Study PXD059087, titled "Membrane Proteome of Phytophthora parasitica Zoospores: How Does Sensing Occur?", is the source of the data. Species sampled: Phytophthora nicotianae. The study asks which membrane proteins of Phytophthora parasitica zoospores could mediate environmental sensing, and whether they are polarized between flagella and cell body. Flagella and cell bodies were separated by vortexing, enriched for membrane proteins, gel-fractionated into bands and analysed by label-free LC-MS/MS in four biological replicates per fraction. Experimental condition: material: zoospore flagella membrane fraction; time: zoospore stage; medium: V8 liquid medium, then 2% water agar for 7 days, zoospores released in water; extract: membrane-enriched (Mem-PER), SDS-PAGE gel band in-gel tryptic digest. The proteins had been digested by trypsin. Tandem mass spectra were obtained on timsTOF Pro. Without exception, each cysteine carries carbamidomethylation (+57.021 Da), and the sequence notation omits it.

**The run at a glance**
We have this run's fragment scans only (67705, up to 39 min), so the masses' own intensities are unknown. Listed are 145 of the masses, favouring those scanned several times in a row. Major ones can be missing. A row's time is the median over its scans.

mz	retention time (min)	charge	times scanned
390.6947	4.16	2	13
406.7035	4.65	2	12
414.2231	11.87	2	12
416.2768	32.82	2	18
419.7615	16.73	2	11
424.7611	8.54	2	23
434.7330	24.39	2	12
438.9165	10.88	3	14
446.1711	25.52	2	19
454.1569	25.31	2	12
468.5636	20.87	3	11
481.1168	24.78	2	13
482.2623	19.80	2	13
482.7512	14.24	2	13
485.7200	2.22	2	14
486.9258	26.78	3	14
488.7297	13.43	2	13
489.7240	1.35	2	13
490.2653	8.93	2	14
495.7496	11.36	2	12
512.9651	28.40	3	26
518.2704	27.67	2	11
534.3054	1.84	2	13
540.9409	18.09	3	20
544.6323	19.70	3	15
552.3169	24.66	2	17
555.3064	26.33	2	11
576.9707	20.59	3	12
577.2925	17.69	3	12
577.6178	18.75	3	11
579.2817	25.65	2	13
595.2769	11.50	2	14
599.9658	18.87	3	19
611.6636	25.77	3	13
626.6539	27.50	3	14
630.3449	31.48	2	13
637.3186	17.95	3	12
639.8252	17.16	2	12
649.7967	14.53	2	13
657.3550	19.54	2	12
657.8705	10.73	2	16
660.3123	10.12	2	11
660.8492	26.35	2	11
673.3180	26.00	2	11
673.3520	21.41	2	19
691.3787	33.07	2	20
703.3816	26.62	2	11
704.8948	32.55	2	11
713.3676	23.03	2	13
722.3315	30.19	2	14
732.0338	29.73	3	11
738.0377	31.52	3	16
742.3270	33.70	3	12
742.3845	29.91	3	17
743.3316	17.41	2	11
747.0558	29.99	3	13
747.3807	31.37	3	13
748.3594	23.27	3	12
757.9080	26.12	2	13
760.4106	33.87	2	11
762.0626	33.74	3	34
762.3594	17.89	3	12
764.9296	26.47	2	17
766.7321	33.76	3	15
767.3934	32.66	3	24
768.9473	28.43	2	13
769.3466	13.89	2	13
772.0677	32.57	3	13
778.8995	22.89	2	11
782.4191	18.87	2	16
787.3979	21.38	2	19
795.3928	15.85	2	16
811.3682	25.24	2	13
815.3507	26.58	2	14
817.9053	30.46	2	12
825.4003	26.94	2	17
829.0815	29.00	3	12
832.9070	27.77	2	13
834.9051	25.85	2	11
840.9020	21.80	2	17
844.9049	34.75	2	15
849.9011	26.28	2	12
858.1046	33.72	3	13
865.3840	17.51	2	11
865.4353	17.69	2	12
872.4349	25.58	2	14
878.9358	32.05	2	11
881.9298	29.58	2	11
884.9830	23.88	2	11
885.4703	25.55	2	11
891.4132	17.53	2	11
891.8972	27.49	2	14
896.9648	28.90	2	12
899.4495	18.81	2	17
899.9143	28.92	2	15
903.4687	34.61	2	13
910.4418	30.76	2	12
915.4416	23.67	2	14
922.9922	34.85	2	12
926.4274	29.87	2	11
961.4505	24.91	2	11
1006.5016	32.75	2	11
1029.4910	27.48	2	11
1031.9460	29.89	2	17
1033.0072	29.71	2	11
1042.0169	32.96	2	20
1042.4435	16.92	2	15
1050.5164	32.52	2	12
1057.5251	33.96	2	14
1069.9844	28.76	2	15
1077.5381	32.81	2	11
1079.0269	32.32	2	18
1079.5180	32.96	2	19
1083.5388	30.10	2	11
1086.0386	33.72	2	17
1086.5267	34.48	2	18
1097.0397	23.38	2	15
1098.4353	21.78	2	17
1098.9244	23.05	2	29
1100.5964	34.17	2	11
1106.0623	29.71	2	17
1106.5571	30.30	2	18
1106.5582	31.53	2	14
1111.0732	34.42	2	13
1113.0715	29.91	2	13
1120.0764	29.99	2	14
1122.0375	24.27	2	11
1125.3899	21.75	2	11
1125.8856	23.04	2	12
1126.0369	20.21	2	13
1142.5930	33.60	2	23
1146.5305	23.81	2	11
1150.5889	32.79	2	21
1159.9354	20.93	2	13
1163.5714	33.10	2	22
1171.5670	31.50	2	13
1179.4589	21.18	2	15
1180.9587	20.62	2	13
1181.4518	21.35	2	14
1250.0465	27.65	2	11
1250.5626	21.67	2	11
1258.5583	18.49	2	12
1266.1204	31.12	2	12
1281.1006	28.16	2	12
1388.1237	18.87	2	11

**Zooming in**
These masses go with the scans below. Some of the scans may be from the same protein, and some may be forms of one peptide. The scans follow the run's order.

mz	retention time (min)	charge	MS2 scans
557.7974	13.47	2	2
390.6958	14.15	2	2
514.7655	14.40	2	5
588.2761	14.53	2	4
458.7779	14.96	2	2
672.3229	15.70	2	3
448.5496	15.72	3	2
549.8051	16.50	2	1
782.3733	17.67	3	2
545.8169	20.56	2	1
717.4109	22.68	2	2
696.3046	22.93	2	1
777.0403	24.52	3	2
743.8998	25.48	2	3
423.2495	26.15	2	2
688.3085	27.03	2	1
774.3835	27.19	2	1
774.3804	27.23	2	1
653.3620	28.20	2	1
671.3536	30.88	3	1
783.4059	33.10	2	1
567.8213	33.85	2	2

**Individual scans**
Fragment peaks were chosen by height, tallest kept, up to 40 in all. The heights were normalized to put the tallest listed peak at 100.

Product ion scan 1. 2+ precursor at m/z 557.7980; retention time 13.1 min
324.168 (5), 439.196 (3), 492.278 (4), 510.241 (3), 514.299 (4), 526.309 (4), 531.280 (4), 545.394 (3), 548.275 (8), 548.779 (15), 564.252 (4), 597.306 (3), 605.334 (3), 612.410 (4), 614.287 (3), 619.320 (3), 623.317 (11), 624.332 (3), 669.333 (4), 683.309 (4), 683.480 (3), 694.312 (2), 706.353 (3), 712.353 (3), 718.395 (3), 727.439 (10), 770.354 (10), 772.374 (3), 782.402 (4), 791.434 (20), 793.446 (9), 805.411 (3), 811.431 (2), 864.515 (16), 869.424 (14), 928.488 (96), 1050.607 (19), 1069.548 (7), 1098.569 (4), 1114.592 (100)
Putative IDs:
  SVHDALM[Oxidation]VVK, probability 99%
From: T-complex protein 1 subunit eta (L917_05878, W2LJ79)
Ion assignments:
m/z 324.168: b3
m/z 439.196: b4
m/z 612.410: y6-CH4SO
m/z 623.317: b6
m/z 706.353: b7-CH4SO
m/z 727.439: y7-CH4SO
m/z 770.354: b7
m/z 791.434: y7
m/z 869.424: b8
m/z 928.488: y8
m/z 1114.592: precursor

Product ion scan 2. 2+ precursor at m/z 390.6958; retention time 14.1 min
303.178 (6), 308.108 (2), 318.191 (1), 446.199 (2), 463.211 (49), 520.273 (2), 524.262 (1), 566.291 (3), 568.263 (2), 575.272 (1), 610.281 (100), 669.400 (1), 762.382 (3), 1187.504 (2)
Putative IDs:
  GLFCAGR, probability 98%
From: T-complex protein 1 subunit eta (L917_05878, W2LJ79)
Ion assignments:
m/z 303.178: y3
m/z 308.108: int(FC)
m/z 463.211: y4
m/z 610.281: y5

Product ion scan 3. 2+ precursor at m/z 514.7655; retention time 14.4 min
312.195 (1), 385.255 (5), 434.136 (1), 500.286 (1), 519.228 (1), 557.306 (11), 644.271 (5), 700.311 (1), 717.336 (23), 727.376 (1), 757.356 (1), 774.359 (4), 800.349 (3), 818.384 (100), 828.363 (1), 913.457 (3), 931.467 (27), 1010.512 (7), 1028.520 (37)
Putative IDs:
  PITCGDIPR, probability 99%
From: 2-oxoglutarate dehydrogenase (AM587_10013496, W2L7U3)
Ion assignments:
m/z 312.195: b3
m/z 385.255: y3
m/z 434.136: int(TCGD)
m/z 500.286: y4
m/z 557.306: y5
m/z 644.271: b6
m/z 700.311: y6-NH3
m/z 717.336: y6
m/z 757.356: b7
m/z 818.384: y7
m/z 913.457: y8-H2O
m/z 931.467: y8
m/z 1028.520: precursor

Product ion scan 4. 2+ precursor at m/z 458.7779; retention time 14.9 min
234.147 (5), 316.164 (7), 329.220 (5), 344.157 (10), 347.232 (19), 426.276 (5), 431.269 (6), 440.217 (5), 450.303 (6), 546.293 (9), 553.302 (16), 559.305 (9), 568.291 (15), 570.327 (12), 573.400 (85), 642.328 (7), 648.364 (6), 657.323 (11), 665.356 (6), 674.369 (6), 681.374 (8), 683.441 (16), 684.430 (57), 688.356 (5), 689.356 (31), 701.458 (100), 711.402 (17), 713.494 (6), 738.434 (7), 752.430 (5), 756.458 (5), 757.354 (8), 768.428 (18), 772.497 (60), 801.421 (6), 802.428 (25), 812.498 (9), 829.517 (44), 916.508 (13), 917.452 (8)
Putative IDs:
  SGAQIILSK, probability 99%
From: T-complex protein 1 subunit eta (L917_05878, W2LJ79)
Ion assignments:
m/z 234.147: y2
m/z 316.164: a4
m/z 329.220: y3-H2O
m/z 344.157: b4
m/z 347.232: y3
m/z 426.276: int(AQII)
m/z 440.217: b5-NH3
m/z 553.302: b6-NH3
m/z 570.327: b6
m/z 573.400: y5
m/z 684.430: y6-NH3
m/z 701.458: y6
m/z 752.430: b8-H2O
m/z 772.497: y7
m/z 812.498: y8-NH3
m/z 829.517: y8

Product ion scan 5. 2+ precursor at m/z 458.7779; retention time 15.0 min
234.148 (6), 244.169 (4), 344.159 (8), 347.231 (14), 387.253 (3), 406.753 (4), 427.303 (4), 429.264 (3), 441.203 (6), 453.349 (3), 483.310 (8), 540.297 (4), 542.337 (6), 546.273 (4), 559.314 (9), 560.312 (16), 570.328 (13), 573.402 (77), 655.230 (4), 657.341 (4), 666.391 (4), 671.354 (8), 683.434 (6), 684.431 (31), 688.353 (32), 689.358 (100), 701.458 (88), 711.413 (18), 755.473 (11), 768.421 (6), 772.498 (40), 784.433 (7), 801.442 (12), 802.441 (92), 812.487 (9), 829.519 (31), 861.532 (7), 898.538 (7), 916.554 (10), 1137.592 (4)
Same precursor as scan 4 and at about the same time. The peaks in common include that scan's b4, b6, y2, y3, y5, y6, y7 and y8.
Putative IDs:
  SGAQIILSK, probability 99%
From: T-complex protein 1 subunit eta (L917_05878, W2LJ79)
Ion assignments:
m/z 234.148: y2
m/z 344.159: b4
m/z 347.231: y3
m/z 406.753: y8-NH3(2+)
m/z 542.337: a6
m/z 570.328: b6
m/z 573.402: y5
m/z 666.391: b7-NH3
m/z 684.431: y6-NH3
m/z 701.458: y6
m/z 755.473: y7-NH3
m/z 772.498: y7
m/z 812.487: y8-NH3
m/z 829.519: y8
m/z 916.554: precursor
Another precursor seems to contribute: LLEESVPK [z=2] - y2 244.169, y5 559.314, y6 688.353, b7 768.421, y7 801.442

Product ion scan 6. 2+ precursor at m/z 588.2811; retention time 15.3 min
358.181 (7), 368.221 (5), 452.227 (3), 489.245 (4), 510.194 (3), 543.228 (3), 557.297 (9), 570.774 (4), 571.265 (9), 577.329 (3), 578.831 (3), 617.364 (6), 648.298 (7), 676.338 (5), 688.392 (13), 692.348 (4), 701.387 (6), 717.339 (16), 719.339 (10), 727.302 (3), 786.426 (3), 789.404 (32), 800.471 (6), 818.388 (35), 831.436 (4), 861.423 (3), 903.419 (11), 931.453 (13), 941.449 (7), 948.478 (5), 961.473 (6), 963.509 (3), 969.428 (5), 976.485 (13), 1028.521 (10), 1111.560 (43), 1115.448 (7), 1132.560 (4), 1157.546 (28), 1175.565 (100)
Relative to scan 3, this peptide measures about 147.03 Da heavier. Recurring here: that scan's y5, y6, y7 and y8.
Putative IDs:
  M[Oxidation]PITCGDIPR, probability 99%
From: 2-oxoglutarate dehydrogenase (AM587_10013496, W2L7U3)
Ion assignments:
m/z 358.181: b3
m/z 557.297: y5
m/z 717.339: y6
m/z 818.388: y7
m/z 931.453: y8
m/z 1028.521: y9
m/z 1175.565: precursor

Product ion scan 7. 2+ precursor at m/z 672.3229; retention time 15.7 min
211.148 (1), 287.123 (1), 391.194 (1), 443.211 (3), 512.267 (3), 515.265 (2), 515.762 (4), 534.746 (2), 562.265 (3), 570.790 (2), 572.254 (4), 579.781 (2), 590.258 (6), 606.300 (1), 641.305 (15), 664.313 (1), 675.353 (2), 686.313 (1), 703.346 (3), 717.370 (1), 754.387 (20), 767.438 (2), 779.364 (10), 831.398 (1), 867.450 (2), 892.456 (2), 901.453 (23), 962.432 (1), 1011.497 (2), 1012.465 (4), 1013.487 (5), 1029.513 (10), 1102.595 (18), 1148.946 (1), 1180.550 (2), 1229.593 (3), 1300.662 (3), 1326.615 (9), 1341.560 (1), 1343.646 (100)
Putative IDs:
  GGAEQFIEEAHR, probability 99%
From: T-complex protein 1 subunit eta (L917_05878, W2LJ79)
Ion assignments:
m/z 512.267: y4
m/z 515.265: y8(2+)
m/z 562.265: a6
m/z 572.254: b6-H2O
m/z 579.781: y9(2+)
m/z 590.258: b6
m/z 606.300: y10-H2O(2+)
m/z 641.305: y5
m/z 686.313: b7-NH3
m/z 703.346: b7
m/z 754.387: y6
m/z 901.453: y7
m/z 1011.497: y8-H2O
m/z 1029.513: y8
m/z 1229.593: y10
m/z 1343.646: precursor

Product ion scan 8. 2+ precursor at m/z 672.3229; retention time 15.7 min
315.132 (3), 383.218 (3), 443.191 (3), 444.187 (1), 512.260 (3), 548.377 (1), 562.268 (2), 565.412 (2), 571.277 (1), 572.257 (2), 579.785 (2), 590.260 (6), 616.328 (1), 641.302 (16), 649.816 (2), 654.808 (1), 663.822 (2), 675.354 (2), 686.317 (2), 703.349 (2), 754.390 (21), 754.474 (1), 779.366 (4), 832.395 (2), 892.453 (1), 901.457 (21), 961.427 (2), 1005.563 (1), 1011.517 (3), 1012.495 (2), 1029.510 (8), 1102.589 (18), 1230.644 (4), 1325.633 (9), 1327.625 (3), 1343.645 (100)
Same precursor as scan 7 and at about the same time. Recurring here: scan 7's b6, b7, y4, y5, y6, y7, y8 and y9(2+).
Putative IDs:
  GGAEQFIEEAHR, probability 99%
From: T-complex protein 1 subunit eta (L917_05878, W2LJ79)
Ion assignments:
m/z 315.132: b4
m/z 383.218: y3
m/z 443.191: b5
m/z 512.260: y4
m/z 562.268: a6
m/z 571.277: y9-NH3(2+)
m/z 572.257: b6-H2O
m/z 579.785: y9(2+)
m/z 590.260: b6
m/z 641.302: y5
m/z 675.354: a7
m/z 686.317: b7-NH3
m/z 703.349: b7
m/z 754.390: y6
m/z 832.395: b8
m/z 901.457: y7
m/z 961.427: b9
m/z 1011.517: y8-H2O
m/z 1012.495: y8-NH3
m/z 1029.510: y8
m/z 1343.645: precursor

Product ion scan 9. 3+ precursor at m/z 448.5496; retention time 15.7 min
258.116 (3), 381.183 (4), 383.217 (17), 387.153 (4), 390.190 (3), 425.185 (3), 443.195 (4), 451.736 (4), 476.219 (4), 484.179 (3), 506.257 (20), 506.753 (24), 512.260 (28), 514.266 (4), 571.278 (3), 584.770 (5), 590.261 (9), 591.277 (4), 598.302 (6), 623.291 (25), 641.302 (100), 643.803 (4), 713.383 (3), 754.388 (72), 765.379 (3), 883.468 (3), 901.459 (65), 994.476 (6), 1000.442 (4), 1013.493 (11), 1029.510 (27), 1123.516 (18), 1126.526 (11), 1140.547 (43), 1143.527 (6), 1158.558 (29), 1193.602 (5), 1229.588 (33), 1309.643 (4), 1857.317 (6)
Same neutral mass as scan 7, in a different charge state and at about the same time. Shared peaks include that scan's b6, y4, y5, y6, y7, y8 and y10.
Putative IDs:
  GGAEQFIEEAHR, probability 99%
From: T-complex protein 1 subunit eta (L917_05878, W2LJ79)
Ion assignments:
m/z 383.217: y3
m/z 425.185: b5-H2O
m/z 443.195: b5
m/z 476.219: int(AEQF)
m/z 506.257: y8-H2O(2+)
m/z 506.753: y8-NH3(2+)
m/z 512.260: y4
m/z 571.278: y9-NH3(2+)
m/z 590.261: b6
m/z 623.291: y5-H2O
m/z 641.302: y5
m/z 754.388: y6
m/z 901.459: y7
m/z 1029.510: y8
m/z 1140.547: y9-H2O
m/z 1158.558: y9
m/z 1229.588: y10

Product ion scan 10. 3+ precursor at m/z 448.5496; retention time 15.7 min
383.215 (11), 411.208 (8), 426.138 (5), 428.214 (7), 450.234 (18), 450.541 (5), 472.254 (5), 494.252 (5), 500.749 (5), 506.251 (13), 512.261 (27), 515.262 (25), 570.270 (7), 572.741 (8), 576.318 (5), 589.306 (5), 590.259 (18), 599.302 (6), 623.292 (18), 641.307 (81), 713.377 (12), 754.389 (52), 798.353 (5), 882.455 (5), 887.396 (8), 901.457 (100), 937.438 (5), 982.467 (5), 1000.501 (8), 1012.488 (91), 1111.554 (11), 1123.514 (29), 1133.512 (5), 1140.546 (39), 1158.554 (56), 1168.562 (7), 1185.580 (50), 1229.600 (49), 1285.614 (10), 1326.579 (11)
The same precursor as scan 9 and at about the same time. Shared peaks include scan 9's b6, y3, y4, y5, y6, y7, y9 and y10.
Putative IDs:
  GGAEQFIEEAHR, probability 99%
From: T-complex protein 1 subunit eta (L917_05878, W2LJ79)
Ion assignments:
m/z 383.215: y3
m/z 494.252: y4-H2O
m/z 506.251: y8-H2O(2+)
m/z 512.261: y4
m/z 515.262: y8(2+)
m/z 590.259: b6
m/z 623.292: y5-H2O
m/z 641.307: y5
m/z 754.389: y6
m/z 901.457: y7
m/z 1012.488: y8-NH3
m/z 1140.546: y9-H2O
m/z 1158.554: y9
m/z 1229.600: y10

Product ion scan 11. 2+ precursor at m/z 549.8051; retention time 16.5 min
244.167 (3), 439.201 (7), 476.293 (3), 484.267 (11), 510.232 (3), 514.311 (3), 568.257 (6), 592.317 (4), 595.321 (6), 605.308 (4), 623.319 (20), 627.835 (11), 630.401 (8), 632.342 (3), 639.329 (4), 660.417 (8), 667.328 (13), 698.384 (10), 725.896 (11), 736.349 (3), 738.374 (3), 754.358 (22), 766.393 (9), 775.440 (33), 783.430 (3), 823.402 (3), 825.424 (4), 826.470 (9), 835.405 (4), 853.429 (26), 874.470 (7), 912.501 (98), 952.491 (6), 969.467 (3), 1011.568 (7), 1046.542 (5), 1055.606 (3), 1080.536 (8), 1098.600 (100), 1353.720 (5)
Against scan 1, this peptide measures about 15.99 Da lighter. Shared peaks include that scan's b4 and b6. Shifted by that mass: that scan's b7 to 754.358, b8 to 853.429, y7 to 775.440, y8 to 912.501.
Putative IDs:
  SVHDALMVVK, probability 99%
From: T-complex protein 1 subunit eta (L917_05878, W2LJ79)
Ion assignments:
m/z 439.201: b4
m/z 476.293: y4
m/z 510.232: b5
m/z 595.321: a6
m/z 605.308: b6-H2O
m/z 623.319: b6
m/z 660.417: y6
m/z 736.349: b7-H2O
m/z 754.358: b7
m/z 775.440: y7
m/z 853.429: b8
m/z 912.501: y8
m/z 952.491: b9
m/z 1011.568: y9
m/z 1098.600: precursor

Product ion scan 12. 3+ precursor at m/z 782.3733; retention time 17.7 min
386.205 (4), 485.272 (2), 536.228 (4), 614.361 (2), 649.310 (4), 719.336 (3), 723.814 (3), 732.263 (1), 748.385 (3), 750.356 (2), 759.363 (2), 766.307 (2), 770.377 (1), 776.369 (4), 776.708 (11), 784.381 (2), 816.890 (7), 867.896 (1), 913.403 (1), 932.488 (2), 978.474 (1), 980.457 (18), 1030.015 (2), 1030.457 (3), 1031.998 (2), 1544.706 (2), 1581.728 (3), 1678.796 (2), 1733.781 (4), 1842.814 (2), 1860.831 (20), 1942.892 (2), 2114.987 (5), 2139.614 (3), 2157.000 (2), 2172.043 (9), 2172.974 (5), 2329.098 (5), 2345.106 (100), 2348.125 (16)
Putative IDs:
  ATGGVVQTSVHDM[Oxidation]NPSVLGSCGR, probability 90%
From: T-complex protein 1 subunit eta (L917_05878, W2LJ79)
Ion assignments:
m/z 386.205: b5
m/z 485.272: b6
m/z 536.228: y5
m/z 649.310: y6
m/z 748.385: y7
m/z 776.369: precursor-H2O(3+)
m/z 776.708: precursor-NH3(3+)
m/z 784.381: b9-NH3
m/z 980.457: y18(2+)
m/z 1544.706: y14
m/z 1678.796: b17-H2O
m/z 1842.814: y17-H2O
m/z 1860.831: y17
m/z 1942.892: y18-NH3
m/z 2172.974: y21
m/z 2345.106: precursor

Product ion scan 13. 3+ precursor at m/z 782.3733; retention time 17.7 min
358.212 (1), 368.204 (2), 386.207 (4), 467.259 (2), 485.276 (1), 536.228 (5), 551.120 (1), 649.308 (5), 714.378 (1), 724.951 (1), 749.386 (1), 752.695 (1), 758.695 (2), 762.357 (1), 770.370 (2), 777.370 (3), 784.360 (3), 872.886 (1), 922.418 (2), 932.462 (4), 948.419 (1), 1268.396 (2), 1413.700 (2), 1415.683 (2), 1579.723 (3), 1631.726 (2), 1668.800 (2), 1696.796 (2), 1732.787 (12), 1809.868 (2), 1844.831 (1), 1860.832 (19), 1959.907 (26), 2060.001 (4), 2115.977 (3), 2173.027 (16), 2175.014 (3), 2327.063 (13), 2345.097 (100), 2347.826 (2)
Same precursor as scan 12 and at about the same time. Recurring here: that scan's b5, b6, y5, y6 and y17.
Putative IDs:
  ATGGVVQTSVHDM[Oxidation]NPSVLGSCGR, probability 90%
From: T-complex protein 1 subunit eta (L917_05878, W2LJ79)
Ion assignments:
m/z 386.207: b5
m/z 467.259: b6-H2O
m/z 485.276: b6
m/z 536.228: y5
m/z 649.308: y6
m/z 714.378: b8
m/z 758.695: y22(3+)
m/z 922.418: y17-NH3(2+)
m/z 932.462: y9
m/z 1579.723: b16-H2O
m/z 1631.726: y15
m/z 1668.800: a17
m/z 1696.796: b17
m/z 1732.787: y16
m/z 1809.868: b18
m/z 1860.832: y17
m/z 1959.907: y18
m/z 2115.977: y20
m/z 2173.027: y21
m/z 2345.097: precursor

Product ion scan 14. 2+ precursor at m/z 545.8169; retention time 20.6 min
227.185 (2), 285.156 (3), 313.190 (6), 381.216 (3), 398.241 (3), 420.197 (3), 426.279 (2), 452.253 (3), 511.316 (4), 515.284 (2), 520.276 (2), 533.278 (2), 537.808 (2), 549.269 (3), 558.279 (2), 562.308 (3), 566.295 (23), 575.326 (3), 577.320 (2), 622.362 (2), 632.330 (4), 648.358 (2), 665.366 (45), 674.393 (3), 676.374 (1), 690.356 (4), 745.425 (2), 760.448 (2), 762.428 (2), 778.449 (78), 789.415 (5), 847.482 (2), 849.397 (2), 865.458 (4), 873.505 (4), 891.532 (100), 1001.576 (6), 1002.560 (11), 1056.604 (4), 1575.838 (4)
Putative IDs:
  AQLLVNAYAK, probability 99%
From: T-complex protein 1 subunit eta (L917_05878, W2LJ79)
Ion assignments:
m/z 285.156: int(VNA)
m/z 313.190: b3
m/z 381.216: y3
m/z 398.241: int(LVNA)
m/z 426.279: b4
m/z 452.253: y4
m/z 549.269: y5-NH3
m/z 566.295: y5
m/z 622.362: b6-NH3
m/z 665.366: y6
m/z 778.449: y7
m/z 891.532: y8
m/z 1002.560: y9-NH3

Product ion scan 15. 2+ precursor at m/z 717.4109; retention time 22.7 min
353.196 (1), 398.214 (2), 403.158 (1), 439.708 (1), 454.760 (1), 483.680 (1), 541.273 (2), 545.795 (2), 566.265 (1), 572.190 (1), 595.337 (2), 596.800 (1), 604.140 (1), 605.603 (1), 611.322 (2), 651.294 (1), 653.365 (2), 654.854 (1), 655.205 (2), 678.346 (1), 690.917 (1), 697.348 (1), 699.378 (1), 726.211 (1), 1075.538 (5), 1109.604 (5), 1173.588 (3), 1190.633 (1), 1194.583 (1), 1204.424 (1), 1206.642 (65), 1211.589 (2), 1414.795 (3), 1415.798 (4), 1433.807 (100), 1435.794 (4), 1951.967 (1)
Putative IDs:
  KVPGGSVTDSFLVK, probability 55%
  none of these, probability 45%
From: T-complex protein 1 subunit eta (L917_05878, W2LJ79), if the peptide is right
Ion assignments:
m/z 454.760: y8(2+)
m/z 653.365: y13(2+)
m/z 1075.538: b11
m/z 1109.604: y11
m/z 1206.642: y12
m/z 1433.807: precursor

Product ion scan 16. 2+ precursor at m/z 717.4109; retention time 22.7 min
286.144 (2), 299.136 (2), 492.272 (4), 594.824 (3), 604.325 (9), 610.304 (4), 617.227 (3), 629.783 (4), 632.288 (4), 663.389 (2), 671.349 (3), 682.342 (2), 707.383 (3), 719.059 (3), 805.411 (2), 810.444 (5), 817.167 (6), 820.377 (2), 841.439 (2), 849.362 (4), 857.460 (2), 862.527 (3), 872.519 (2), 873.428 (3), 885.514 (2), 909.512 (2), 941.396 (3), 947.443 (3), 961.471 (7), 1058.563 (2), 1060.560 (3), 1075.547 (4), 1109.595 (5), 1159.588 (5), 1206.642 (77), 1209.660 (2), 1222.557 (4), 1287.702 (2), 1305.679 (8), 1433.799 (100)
Putative IDs:
  KVPGGSVTDSFLVK, probability 80%
  none of these, probability 20%
From: T-complex protein 1 subunit eta (L917_05878, W2LJ79), if the peptide is right
Ion assignments:
m/z 299.136: int(PGGS)
m/z 594.824: b12(2+)
m/z 841.439: b9
m/z 1075.547: b11
m/z 1109.595: y11
m/z 1206.642: y12
m/z 1287.702: b13
m/z 1305.679: y13
m/z 1433.799: precursor

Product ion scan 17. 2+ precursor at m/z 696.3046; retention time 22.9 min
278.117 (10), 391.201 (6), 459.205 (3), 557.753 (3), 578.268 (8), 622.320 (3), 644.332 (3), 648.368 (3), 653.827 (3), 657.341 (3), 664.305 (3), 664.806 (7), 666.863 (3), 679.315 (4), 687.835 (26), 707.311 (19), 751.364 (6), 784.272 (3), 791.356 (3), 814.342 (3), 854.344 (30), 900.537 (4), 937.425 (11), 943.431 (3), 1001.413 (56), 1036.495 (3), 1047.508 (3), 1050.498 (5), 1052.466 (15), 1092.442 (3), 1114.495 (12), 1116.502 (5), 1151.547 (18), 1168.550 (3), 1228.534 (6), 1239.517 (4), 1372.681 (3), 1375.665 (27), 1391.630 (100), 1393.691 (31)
Putative IDs:
  YNIFM[Oxidation]ECAEAK, probability 99%
From: T-complex protein 1 subunit eta (L917_05878, W2LJ79)
Ion assignments:
m/z 278.117: b2
m/z 391.201: b3
m/z 557.753: y9(2+)
m/z 578.268: y5
m/z 664.305: precursor-CH4SO(2+)
m/z 707.311: y6
m/z 814.342: b6
m/z 854.344: y7
m/z 1001.413: y8
m/z 1050.498: y9-CH4SO
m/z 1114.495: y9
m/z 1228.534: y10

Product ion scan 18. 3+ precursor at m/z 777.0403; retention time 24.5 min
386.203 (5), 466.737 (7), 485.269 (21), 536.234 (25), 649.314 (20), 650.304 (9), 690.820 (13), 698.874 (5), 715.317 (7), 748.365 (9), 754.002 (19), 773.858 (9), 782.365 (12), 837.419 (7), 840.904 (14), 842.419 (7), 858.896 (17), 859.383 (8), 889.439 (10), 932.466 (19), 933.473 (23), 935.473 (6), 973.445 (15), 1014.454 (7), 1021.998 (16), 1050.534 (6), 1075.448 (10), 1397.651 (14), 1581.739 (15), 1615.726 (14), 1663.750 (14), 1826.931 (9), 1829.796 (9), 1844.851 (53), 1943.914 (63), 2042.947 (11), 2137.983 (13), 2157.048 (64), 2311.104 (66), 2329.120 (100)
Against scan 12, the neutral mass is about 16.00 Da lighter. Recurring here: that scan's b5, b6, y5 and y6. Moved by the same mass: that scan's y17 to 1844.851.
Putative IDs:
  ATGGVVQTSVHDMNPSVLGSCGR, probability 99%
From: T-complex protein 1 subunit eta (L917_05878, W2LJ79)
Ion assignments:
m/z 386.203: b5
m/z 466.737: y9(2+)
m/z 485.269: b6
m/z 536.234: y5
m/z 649.314: y6
m/z 690.820: b14-NH3(2+)
m/z 715.317: y13(2+)
m/z 748.365: y7
m/z 782.365: b16-H2O(2+)
m/z 840.904: b17(2+)
m/z 858.896: y16(2+)
m/z 932.466: y9
m/z 933.473: y9 isotope
m/z 1021.998: y19(2+)
m/z 1397.651: b14
m/z 1581.739: b16
m/z 1615.726: y15
m/z 1663.750: b17-NH3
m/z 1844.851: y17
m/z 1943.914: y18
m/z 2042.947: y19
m/z 2137.983: b22-NH3
m/z 2157.048: y21
m/z 2329.120: precursor

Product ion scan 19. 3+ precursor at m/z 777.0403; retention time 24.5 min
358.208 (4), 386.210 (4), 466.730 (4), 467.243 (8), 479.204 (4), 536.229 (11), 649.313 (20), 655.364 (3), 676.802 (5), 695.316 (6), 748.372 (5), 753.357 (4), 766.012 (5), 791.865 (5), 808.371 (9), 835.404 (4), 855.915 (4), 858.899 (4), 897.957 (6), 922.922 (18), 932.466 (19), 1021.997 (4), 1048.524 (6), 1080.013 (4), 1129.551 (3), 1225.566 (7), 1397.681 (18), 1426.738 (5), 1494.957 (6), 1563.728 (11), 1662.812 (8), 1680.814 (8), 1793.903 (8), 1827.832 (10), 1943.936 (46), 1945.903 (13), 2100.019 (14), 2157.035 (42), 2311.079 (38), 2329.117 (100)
Same precursor as scan 18 and at about the same time. Shared peaks include that scan's y6, y7, y9, y9(2+), y16(2+), y18, y19(2+) and y21.
Putative IDs:
  ATGGVVQTSVHDMNPSVLGSCGR, probability 99%
From: T-complex protein 1 subunit eta (L917_05878, W2LJ79)
Ion assignments:
m/z 358.208: a5
m/z 386.210: b5
m/z 466.730: y9(2+)
m/z 479.204: y4
m/z 536.229: y5
m/z 649.313: y6
m/z 748.372: y7
m/z 808.371: y15(2+)
m/z 835.404: y8
m/z 858.899: y16(2+)
m/z 922.922: y17(2+)
m/z 932.466: y9
m/z 1021.997: y19(2+)
m/z 1129.551: y22(2+)
m/z 1397.681: b14
m/z 1563.728: b16-H2O
m/z 1662.812: b17-H2O
m/z 1680.814: b17
m/z 1793.903: b18
m/z 1827.832: y17-NH3
m/z 1943.936: y18
m/z 2100.019: y20
m/z 2157.035: y21
m/z 2329.117: precursor

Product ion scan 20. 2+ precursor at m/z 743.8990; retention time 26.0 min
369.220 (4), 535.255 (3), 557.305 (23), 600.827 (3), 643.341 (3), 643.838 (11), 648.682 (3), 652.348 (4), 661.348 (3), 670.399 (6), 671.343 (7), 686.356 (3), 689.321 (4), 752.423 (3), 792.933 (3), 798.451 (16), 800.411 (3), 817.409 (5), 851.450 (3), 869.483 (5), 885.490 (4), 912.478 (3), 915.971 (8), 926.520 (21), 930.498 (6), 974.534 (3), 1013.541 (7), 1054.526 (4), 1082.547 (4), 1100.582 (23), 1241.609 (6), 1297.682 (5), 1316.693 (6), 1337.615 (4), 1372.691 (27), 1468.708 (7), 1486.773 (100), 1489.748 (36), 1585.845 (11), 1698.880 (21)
Putative IDs:
  SLSVSSGAQLPDVAR, probability 99%
From: UFSP1/2/DUB catalytic domain-containing protein (L917_20086, W2K211)
Ion assignments:
m/z 369.220: b4-H2O
m/z 557.305: y5
m/z 643.838: y13(2+)
m/z 670.399: y6
m/z 671.343: b8-H2O
m/z 798.451: y7
m/z 817.409: b9
m/z 869.483: y8
m/z 912.478: b10-H2O
m/z 926.520: y9
m/z 930.498: b10
m/z 1013.541: y10
m/z 1082.547: y11-H2O
m/z 1100.582: y11

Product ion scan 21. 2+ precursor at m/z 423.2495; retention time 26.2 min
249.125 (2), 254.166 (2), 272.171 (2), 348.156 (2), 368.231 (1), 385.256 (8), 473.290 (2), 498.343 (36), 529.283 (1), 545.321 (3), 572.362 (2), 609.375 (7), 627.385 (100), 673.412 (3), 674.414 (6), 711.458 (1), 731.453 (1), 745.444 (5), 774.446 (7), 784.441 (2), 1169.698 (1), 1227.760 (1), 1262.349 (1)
Putative IDs:
  AFEIIPR, probability 99%
From: T-complex protein 1 subunit eta (L917_05878, W2LJ79)
Ion assignments:
m/z 272.171: y2
m/z 348.156: b3
m/z 368.231: y3-NH3
m/z 385.256: y3
m/z 498.343: y4
m/z 609.375: y5-H2O
m/z 627.385: y5
m/z 774.446: y6

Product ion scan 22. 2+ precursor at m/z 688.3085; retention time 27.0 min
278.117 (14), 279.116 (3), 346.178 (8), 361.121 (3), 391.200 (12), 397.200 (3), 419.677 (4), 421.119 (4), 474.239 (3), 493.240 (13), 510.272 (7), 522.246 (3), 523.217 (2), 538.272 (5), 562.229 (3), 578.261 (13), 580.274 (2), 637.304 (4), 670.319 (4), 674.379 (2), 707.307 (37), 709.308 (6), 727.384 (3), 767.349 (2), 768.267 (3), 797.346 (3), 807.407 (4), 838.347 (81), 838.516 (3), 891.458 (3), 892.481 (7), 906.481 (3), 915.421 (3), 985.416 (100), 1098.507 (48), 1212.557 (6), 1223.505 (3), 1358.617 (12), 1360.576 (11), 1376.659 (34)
Compared with scan 17, the neutral mass is about 15.99 Da lighter. Recurring here: that scan's b2, b3, y5 and y6. Moved by the same mass: that scan's y7 to 838.347, y8 to 985.416, y9 to 1098.507, y10 to 1212.557.
Putative IDs:
  YNIFMECAEAK, probability 99%
From: T-complex protein 1 subunit eta (L917_05878, W2LJ79)
Ion assignments:
m/z 278.117: b2
m/z 279.116: int(FM)
m/z 361.121: int(ECA)
m/z 391.200: b3
m/z 419.677: y7(2+)
m/z 510.272: a4
m/z 538.272: b4
m/z 578.261: y5
m/z 707.307: y6
m/z 838.347: y7
m/z 985.416: y8
m/z 1098.507: y9
m/z 1212.557: y10

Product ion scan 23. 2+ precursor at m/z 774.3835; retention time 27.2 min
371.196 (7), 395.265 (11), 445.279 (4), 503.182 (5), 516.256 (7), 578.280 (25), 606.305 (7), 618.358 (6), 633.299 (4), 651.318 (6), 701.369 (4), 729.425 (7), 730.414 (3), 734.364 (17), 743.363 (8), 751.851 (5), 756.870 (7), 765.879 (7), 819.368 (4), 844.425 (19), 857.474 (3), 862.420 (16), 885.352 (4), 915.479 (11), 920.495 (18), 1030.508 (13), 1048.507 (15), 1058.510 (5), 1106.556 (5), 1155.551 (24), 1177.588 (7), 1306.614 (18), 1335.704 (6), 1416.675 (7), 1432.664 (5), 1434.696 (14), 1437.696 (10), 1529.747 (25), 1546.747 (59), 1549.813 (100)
Putative IDs:
  IQEFDADGSPVELK, probability 99%
From: DNA repair protein RAD5 (AM588_10008245, A0A0W8D4P1)
Ion assignments:
m/z 371.196: b3
m/z 633.299: b5
m/z 729.425: y7
m/z 765.879: precursor-NH3(2+)
m/z 819.368: b7
m/z 844.425: y8
m/z 915.479: y9
m/z 1030.508: y10
m/z 1177.588: y11
m/z 1306.614: y12
m/z 1416.675: y13-H2O
m/z 1434.696: y13

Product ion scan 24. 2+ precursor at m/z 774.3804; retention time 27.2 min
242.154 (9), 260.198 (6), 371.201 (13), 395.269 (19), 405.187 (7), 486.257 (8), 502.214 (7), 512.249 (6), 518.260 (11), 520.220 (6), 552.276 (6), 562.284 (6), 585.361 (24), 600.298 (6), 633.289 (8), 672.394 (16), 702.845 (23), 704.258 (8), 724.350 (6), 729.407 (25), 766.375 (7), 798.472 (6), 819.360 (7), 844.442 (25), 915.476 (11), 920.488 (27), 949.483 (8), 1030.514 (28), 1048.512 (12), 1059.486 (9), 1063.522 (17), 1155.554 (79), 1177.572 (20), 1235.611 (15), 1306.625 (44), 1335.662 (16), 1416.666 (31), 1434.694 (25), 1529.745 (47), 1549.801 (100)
The same precursor as scan 23 and at about the same time. The peaks in common include that scan's b5, b7, y8, y9, y10, y11, y12 and y13.
Putative IDs:
  IQEFDADGSPVELK, probability 99%
From: DNA repair protein RAD5 (AM588_10008245, A0A0W8D4P1)
Ion assignments:
m/z 242.154: b2
m/z 260.198: y2
m/z 518.260: b4
m/z 585.361: y5
m/z 633.289: b5
m/z 672.394: y6
m/z 729.407: y7
m/z 819.360: b7
m/z 844.442: y8
m/z 915.476: y9
m/z 1030.514: y10
m/z 1177.572: y11
m/z 1306.625: y12
m/z 1416.666: y13-H2O
m/z 1434.694: y13

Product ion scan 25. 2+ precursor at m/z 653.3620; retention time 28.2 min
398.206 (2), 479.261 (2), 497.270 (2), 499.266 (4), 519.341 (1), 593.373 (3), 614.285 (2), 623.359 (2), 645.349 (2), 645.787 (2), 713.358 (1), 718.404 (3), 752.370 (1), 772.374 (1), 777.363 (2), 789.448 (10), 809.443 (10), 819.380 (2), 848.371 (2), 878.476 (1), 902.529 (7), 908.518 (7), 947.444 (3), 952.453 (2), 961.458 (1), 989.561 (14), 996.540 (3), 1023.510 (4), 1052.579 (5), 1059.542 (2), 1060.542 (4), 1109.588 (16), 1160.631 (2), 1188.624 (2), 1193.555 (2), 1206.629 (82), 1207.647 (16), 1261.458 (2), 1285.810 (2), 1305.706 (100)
Putative IDs:
  VPGGSVTDSFLVK, probability 99%
From: T-complex protein 1 subunit eta (L917_05878, W2LJ79)
Ion assignments:
m/z 398.206: b5
m/z 479.261: b6-H2O
m/z 497.270: b6
m/z 593.373: y5
m/z 713.358: b8
m/z 809.443: y7
m/z 908.518: y8
m/z 947.444: b10
m/z 1052.579: y10
m/z 1060.542: b11
m/z 1109.588: y11
m/z 1188.624: y12-H2O
m/z 1206.629: y12
m/z 1305.706: precursor

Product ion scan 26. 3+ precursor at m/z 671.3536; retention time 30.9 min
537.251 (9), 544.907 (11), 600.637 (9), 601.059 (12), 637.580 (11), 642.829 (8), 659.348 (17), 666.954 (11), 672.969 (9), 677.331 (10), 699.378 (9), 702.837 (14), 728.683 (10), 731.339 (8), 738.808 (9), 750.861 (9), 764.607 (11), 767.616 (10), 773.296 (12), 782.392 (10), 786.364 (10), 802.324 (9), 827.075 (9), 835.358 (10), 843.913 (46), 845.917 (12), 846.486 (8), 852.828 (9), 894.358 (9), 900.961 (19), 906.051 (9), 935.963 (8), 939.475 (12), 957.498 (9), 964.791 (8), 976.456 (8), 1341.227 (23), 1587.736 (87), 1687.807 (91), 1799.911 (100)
Putative IDs:
  VLIVSTDPAHNLSDAFGQK, probability 60%
  none of these, probability 40%
From: ATPase ASNA1 homolog (AM587_10008070, A0A0W8C625), if the peptide is right
Ion assignments:
m/z 600.637: y17(3+)
m/z 642.829: y12(2+)
m/z 750.861: y14(2+)
m/z 843.913: y16(2+)
m/z 1587.736: y15
m/z 1799.911: y17

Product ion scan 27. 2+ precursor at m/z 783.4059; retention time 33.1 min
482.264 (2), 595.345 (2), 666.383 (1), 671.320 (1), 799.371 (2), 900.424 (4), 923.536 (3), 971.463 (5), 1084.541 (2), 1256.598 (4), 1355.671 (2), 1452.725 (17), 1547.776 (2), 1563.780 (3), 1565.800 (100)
Putative IDs:
  LPVGDLATQYFADR, probability 99%
From: T-complex protein 1 subunit eta (L917_05878, W2LJ79)
Ion assignments:
m/z 482.264: b5
m/z 595.345: b6
m/z 666.383: b7
m/z 671.320: y5
m/z 799.371: y6
m/z 900.424: y7
m/z 971.463: y8
m/z 1084.541: y9
m/z 1256.598: y11
m/z 1355.671: y12
m/z 1452.725: y13
m/z 1565.800: precursor

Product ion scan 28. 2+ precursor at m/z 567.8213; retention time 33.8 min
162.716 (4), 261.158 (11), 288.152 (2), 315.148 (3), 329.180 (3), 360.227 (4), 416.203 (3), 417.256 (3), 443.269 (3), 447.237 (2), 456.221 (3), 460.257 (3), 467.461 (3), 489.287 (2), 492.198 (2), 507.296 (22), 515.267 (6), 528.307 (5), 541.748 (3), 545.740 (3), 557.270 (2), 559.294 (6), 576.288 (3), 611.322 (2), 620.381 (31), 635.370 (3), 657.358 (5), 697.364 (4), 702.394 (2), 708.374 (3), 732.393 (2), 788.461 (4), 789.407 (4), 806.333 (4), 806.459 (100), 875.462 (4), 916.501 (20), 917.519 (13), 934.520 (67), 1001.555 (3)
Putative IDs:
  SLQWIFVGGK, probability 99%
From: ATPase ASNA1 homolog (AM587_10008070, A0A0W8C625)
Ion assignments:
m/z 261.158: y3
m/z 315.148: int(QW)
m/z 360.227: y4
m/z 507.296: y5
m/z 515.267: b4
m/z 611.322: b5-NH3
m/z 620.381: y6
m/z 806.459: y7
m/z 934.520: y8

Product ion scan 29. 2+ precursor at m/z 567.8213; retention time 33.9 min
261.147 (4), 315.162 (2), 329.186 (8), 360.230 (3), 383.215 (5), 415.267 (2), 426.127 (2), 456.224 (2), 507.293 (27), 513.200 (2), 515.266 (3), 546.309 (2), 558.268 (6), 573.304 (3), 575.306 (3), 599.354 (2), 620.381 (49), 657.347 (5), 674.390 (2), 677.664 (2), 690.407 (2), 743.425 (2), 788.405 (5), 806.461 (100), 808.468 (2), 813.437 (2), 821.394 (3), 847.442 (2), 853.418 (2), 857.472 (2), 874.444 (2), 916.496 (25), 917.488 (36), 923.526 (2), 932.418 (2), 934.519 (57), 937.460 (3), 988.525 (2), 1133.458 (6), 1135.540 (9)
Same precursor as scan 28 and at about the same time. The peaks in common include scan 28's b4, y4, y5, y6, y7 and y8.
Putative IDs:
  SLQWIFVGGK, probability 99%
From: ATPase ASNA1 homolog (AM587_10008070, A0A0W8C625)
Ion assignments:
m/z 329.186: b3
m/z 360.230: y4
m/z 507.293: y5
m/z 515.266: b4
m/z 546.309: int(WIFV)
m/z 620.381: y6
m/z 806.461: y7
m/z 857.472: b7-NH3
m/z 917.488: y8-NH3
m/z 934.519: y8
m/z 988.525: b9

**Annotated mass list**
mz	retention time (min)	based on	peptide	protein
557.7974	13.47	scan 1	SVHDALM[Oxidation]VVK	T-complex protein 1 subunit eta (W2LJ79)
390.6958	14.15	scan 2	GLFCAGR	T-complex protein 1 subunit eta (W2LJ79)
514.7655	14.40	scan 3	PITCGDIPR	2-oxoglutarate dehydrogenase (W2L7U3)
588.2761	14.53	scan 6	M[Oxidation]PITCGDIPR	2-oxoglutarate dehydrogenase (W2L7U3)
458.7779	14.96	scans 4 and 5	SGAQIILSK	T-complex protein 1 subunit eta (W2LJ79)
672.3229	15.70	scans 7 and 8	GGAEQFIEEAHR	T-complex protein 1 subunit eta (W2LJ79)
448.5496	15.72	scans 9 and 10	GGAEQFIEEAHR	T-complex protein 1 subunit eta (W2LJ79)
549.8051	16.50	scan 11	SVHDALMVVK	T-complex protein 1 subunit eta (W2LJ79)
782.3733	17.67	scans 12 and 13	ATGGVVQTSVHDM[Oxidation]NPSVLGSCGR	T-complex protein 1 subunit eta (W2LJ79)
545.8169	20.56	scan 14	AQLLVNAYAK	T-complex protein 1 subunit eta (W2LJ79)
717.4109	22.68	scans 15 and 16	KVPGGSVTDSFLVK (uncertain)	T-complex protein 1 subunit eta (W2LJ79), if the peptide is right
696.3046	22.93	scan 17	YNIFM[Oxidation]ECAEAK	T-complex protein 1 subunit eta (W2LJ79)
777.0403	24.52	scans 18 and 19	ATGGVVQTSVHDMNPSVLGSCGR	T-complex protein 1 subunit eta (W2LJ79)
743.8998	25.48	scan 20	SLSVSSGAQLPDVAR	UFSP1/2/DUB catalytic domain-containing protein (W2K211)
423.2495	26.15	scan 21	AFEIIPR	T-complex protein 1 subunit eta (W2LJ79)
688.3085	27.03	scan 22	YNIFMECAEAK	T-complex protein 1 subunit eta (W2LJ79)
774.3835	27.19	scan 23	IQEFDADGSPVELK	DNA repair protein RAD5 (A0A0W8D4P1)
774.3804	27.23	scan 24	IQEFDADGSPVELK	DNA repair protein RAD5 (A0A0W8D4P1)
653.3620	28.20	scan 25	VPGGSVTDSFLVK	T-complex protein 1 subunit eta (W2LJ79)
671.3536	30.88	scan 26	VLIVSTDPAHNLSDAFGQK (uncertain)	ATPase ASNA1 homolog (A0A0W8C625), if the peptide is right
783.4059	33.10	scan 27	LPVGDLATQYFADR	T-complex protein 1 subunit eta (W2LJ79)
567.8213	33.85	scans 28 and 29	SLQWIFVGGK	ATPase ASNA1 homolog (A0A0W8C625)

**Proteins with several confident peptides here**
- Scans 1, 2, 4, 5, 7, 8, 9, 10, 11, 12, 13, 14, 17, 18, 19, 21, 22, 25 and 27: 10 peptides of T-complex protein 1 subunit eta (L917_05878, W2LJ79). These scans cover residues 202-214, 286-315, 327-349, 360-370, 378-399 and 433-449 of its 580 residues. Scans 15 and 16 may belong here too.
- Scans 3 and 6: 2 peptides of 2-oxoglutarate dehydrogenase (AM587_10013496, W2L7U3). These scans cover residues 1-10 of its 57 residues.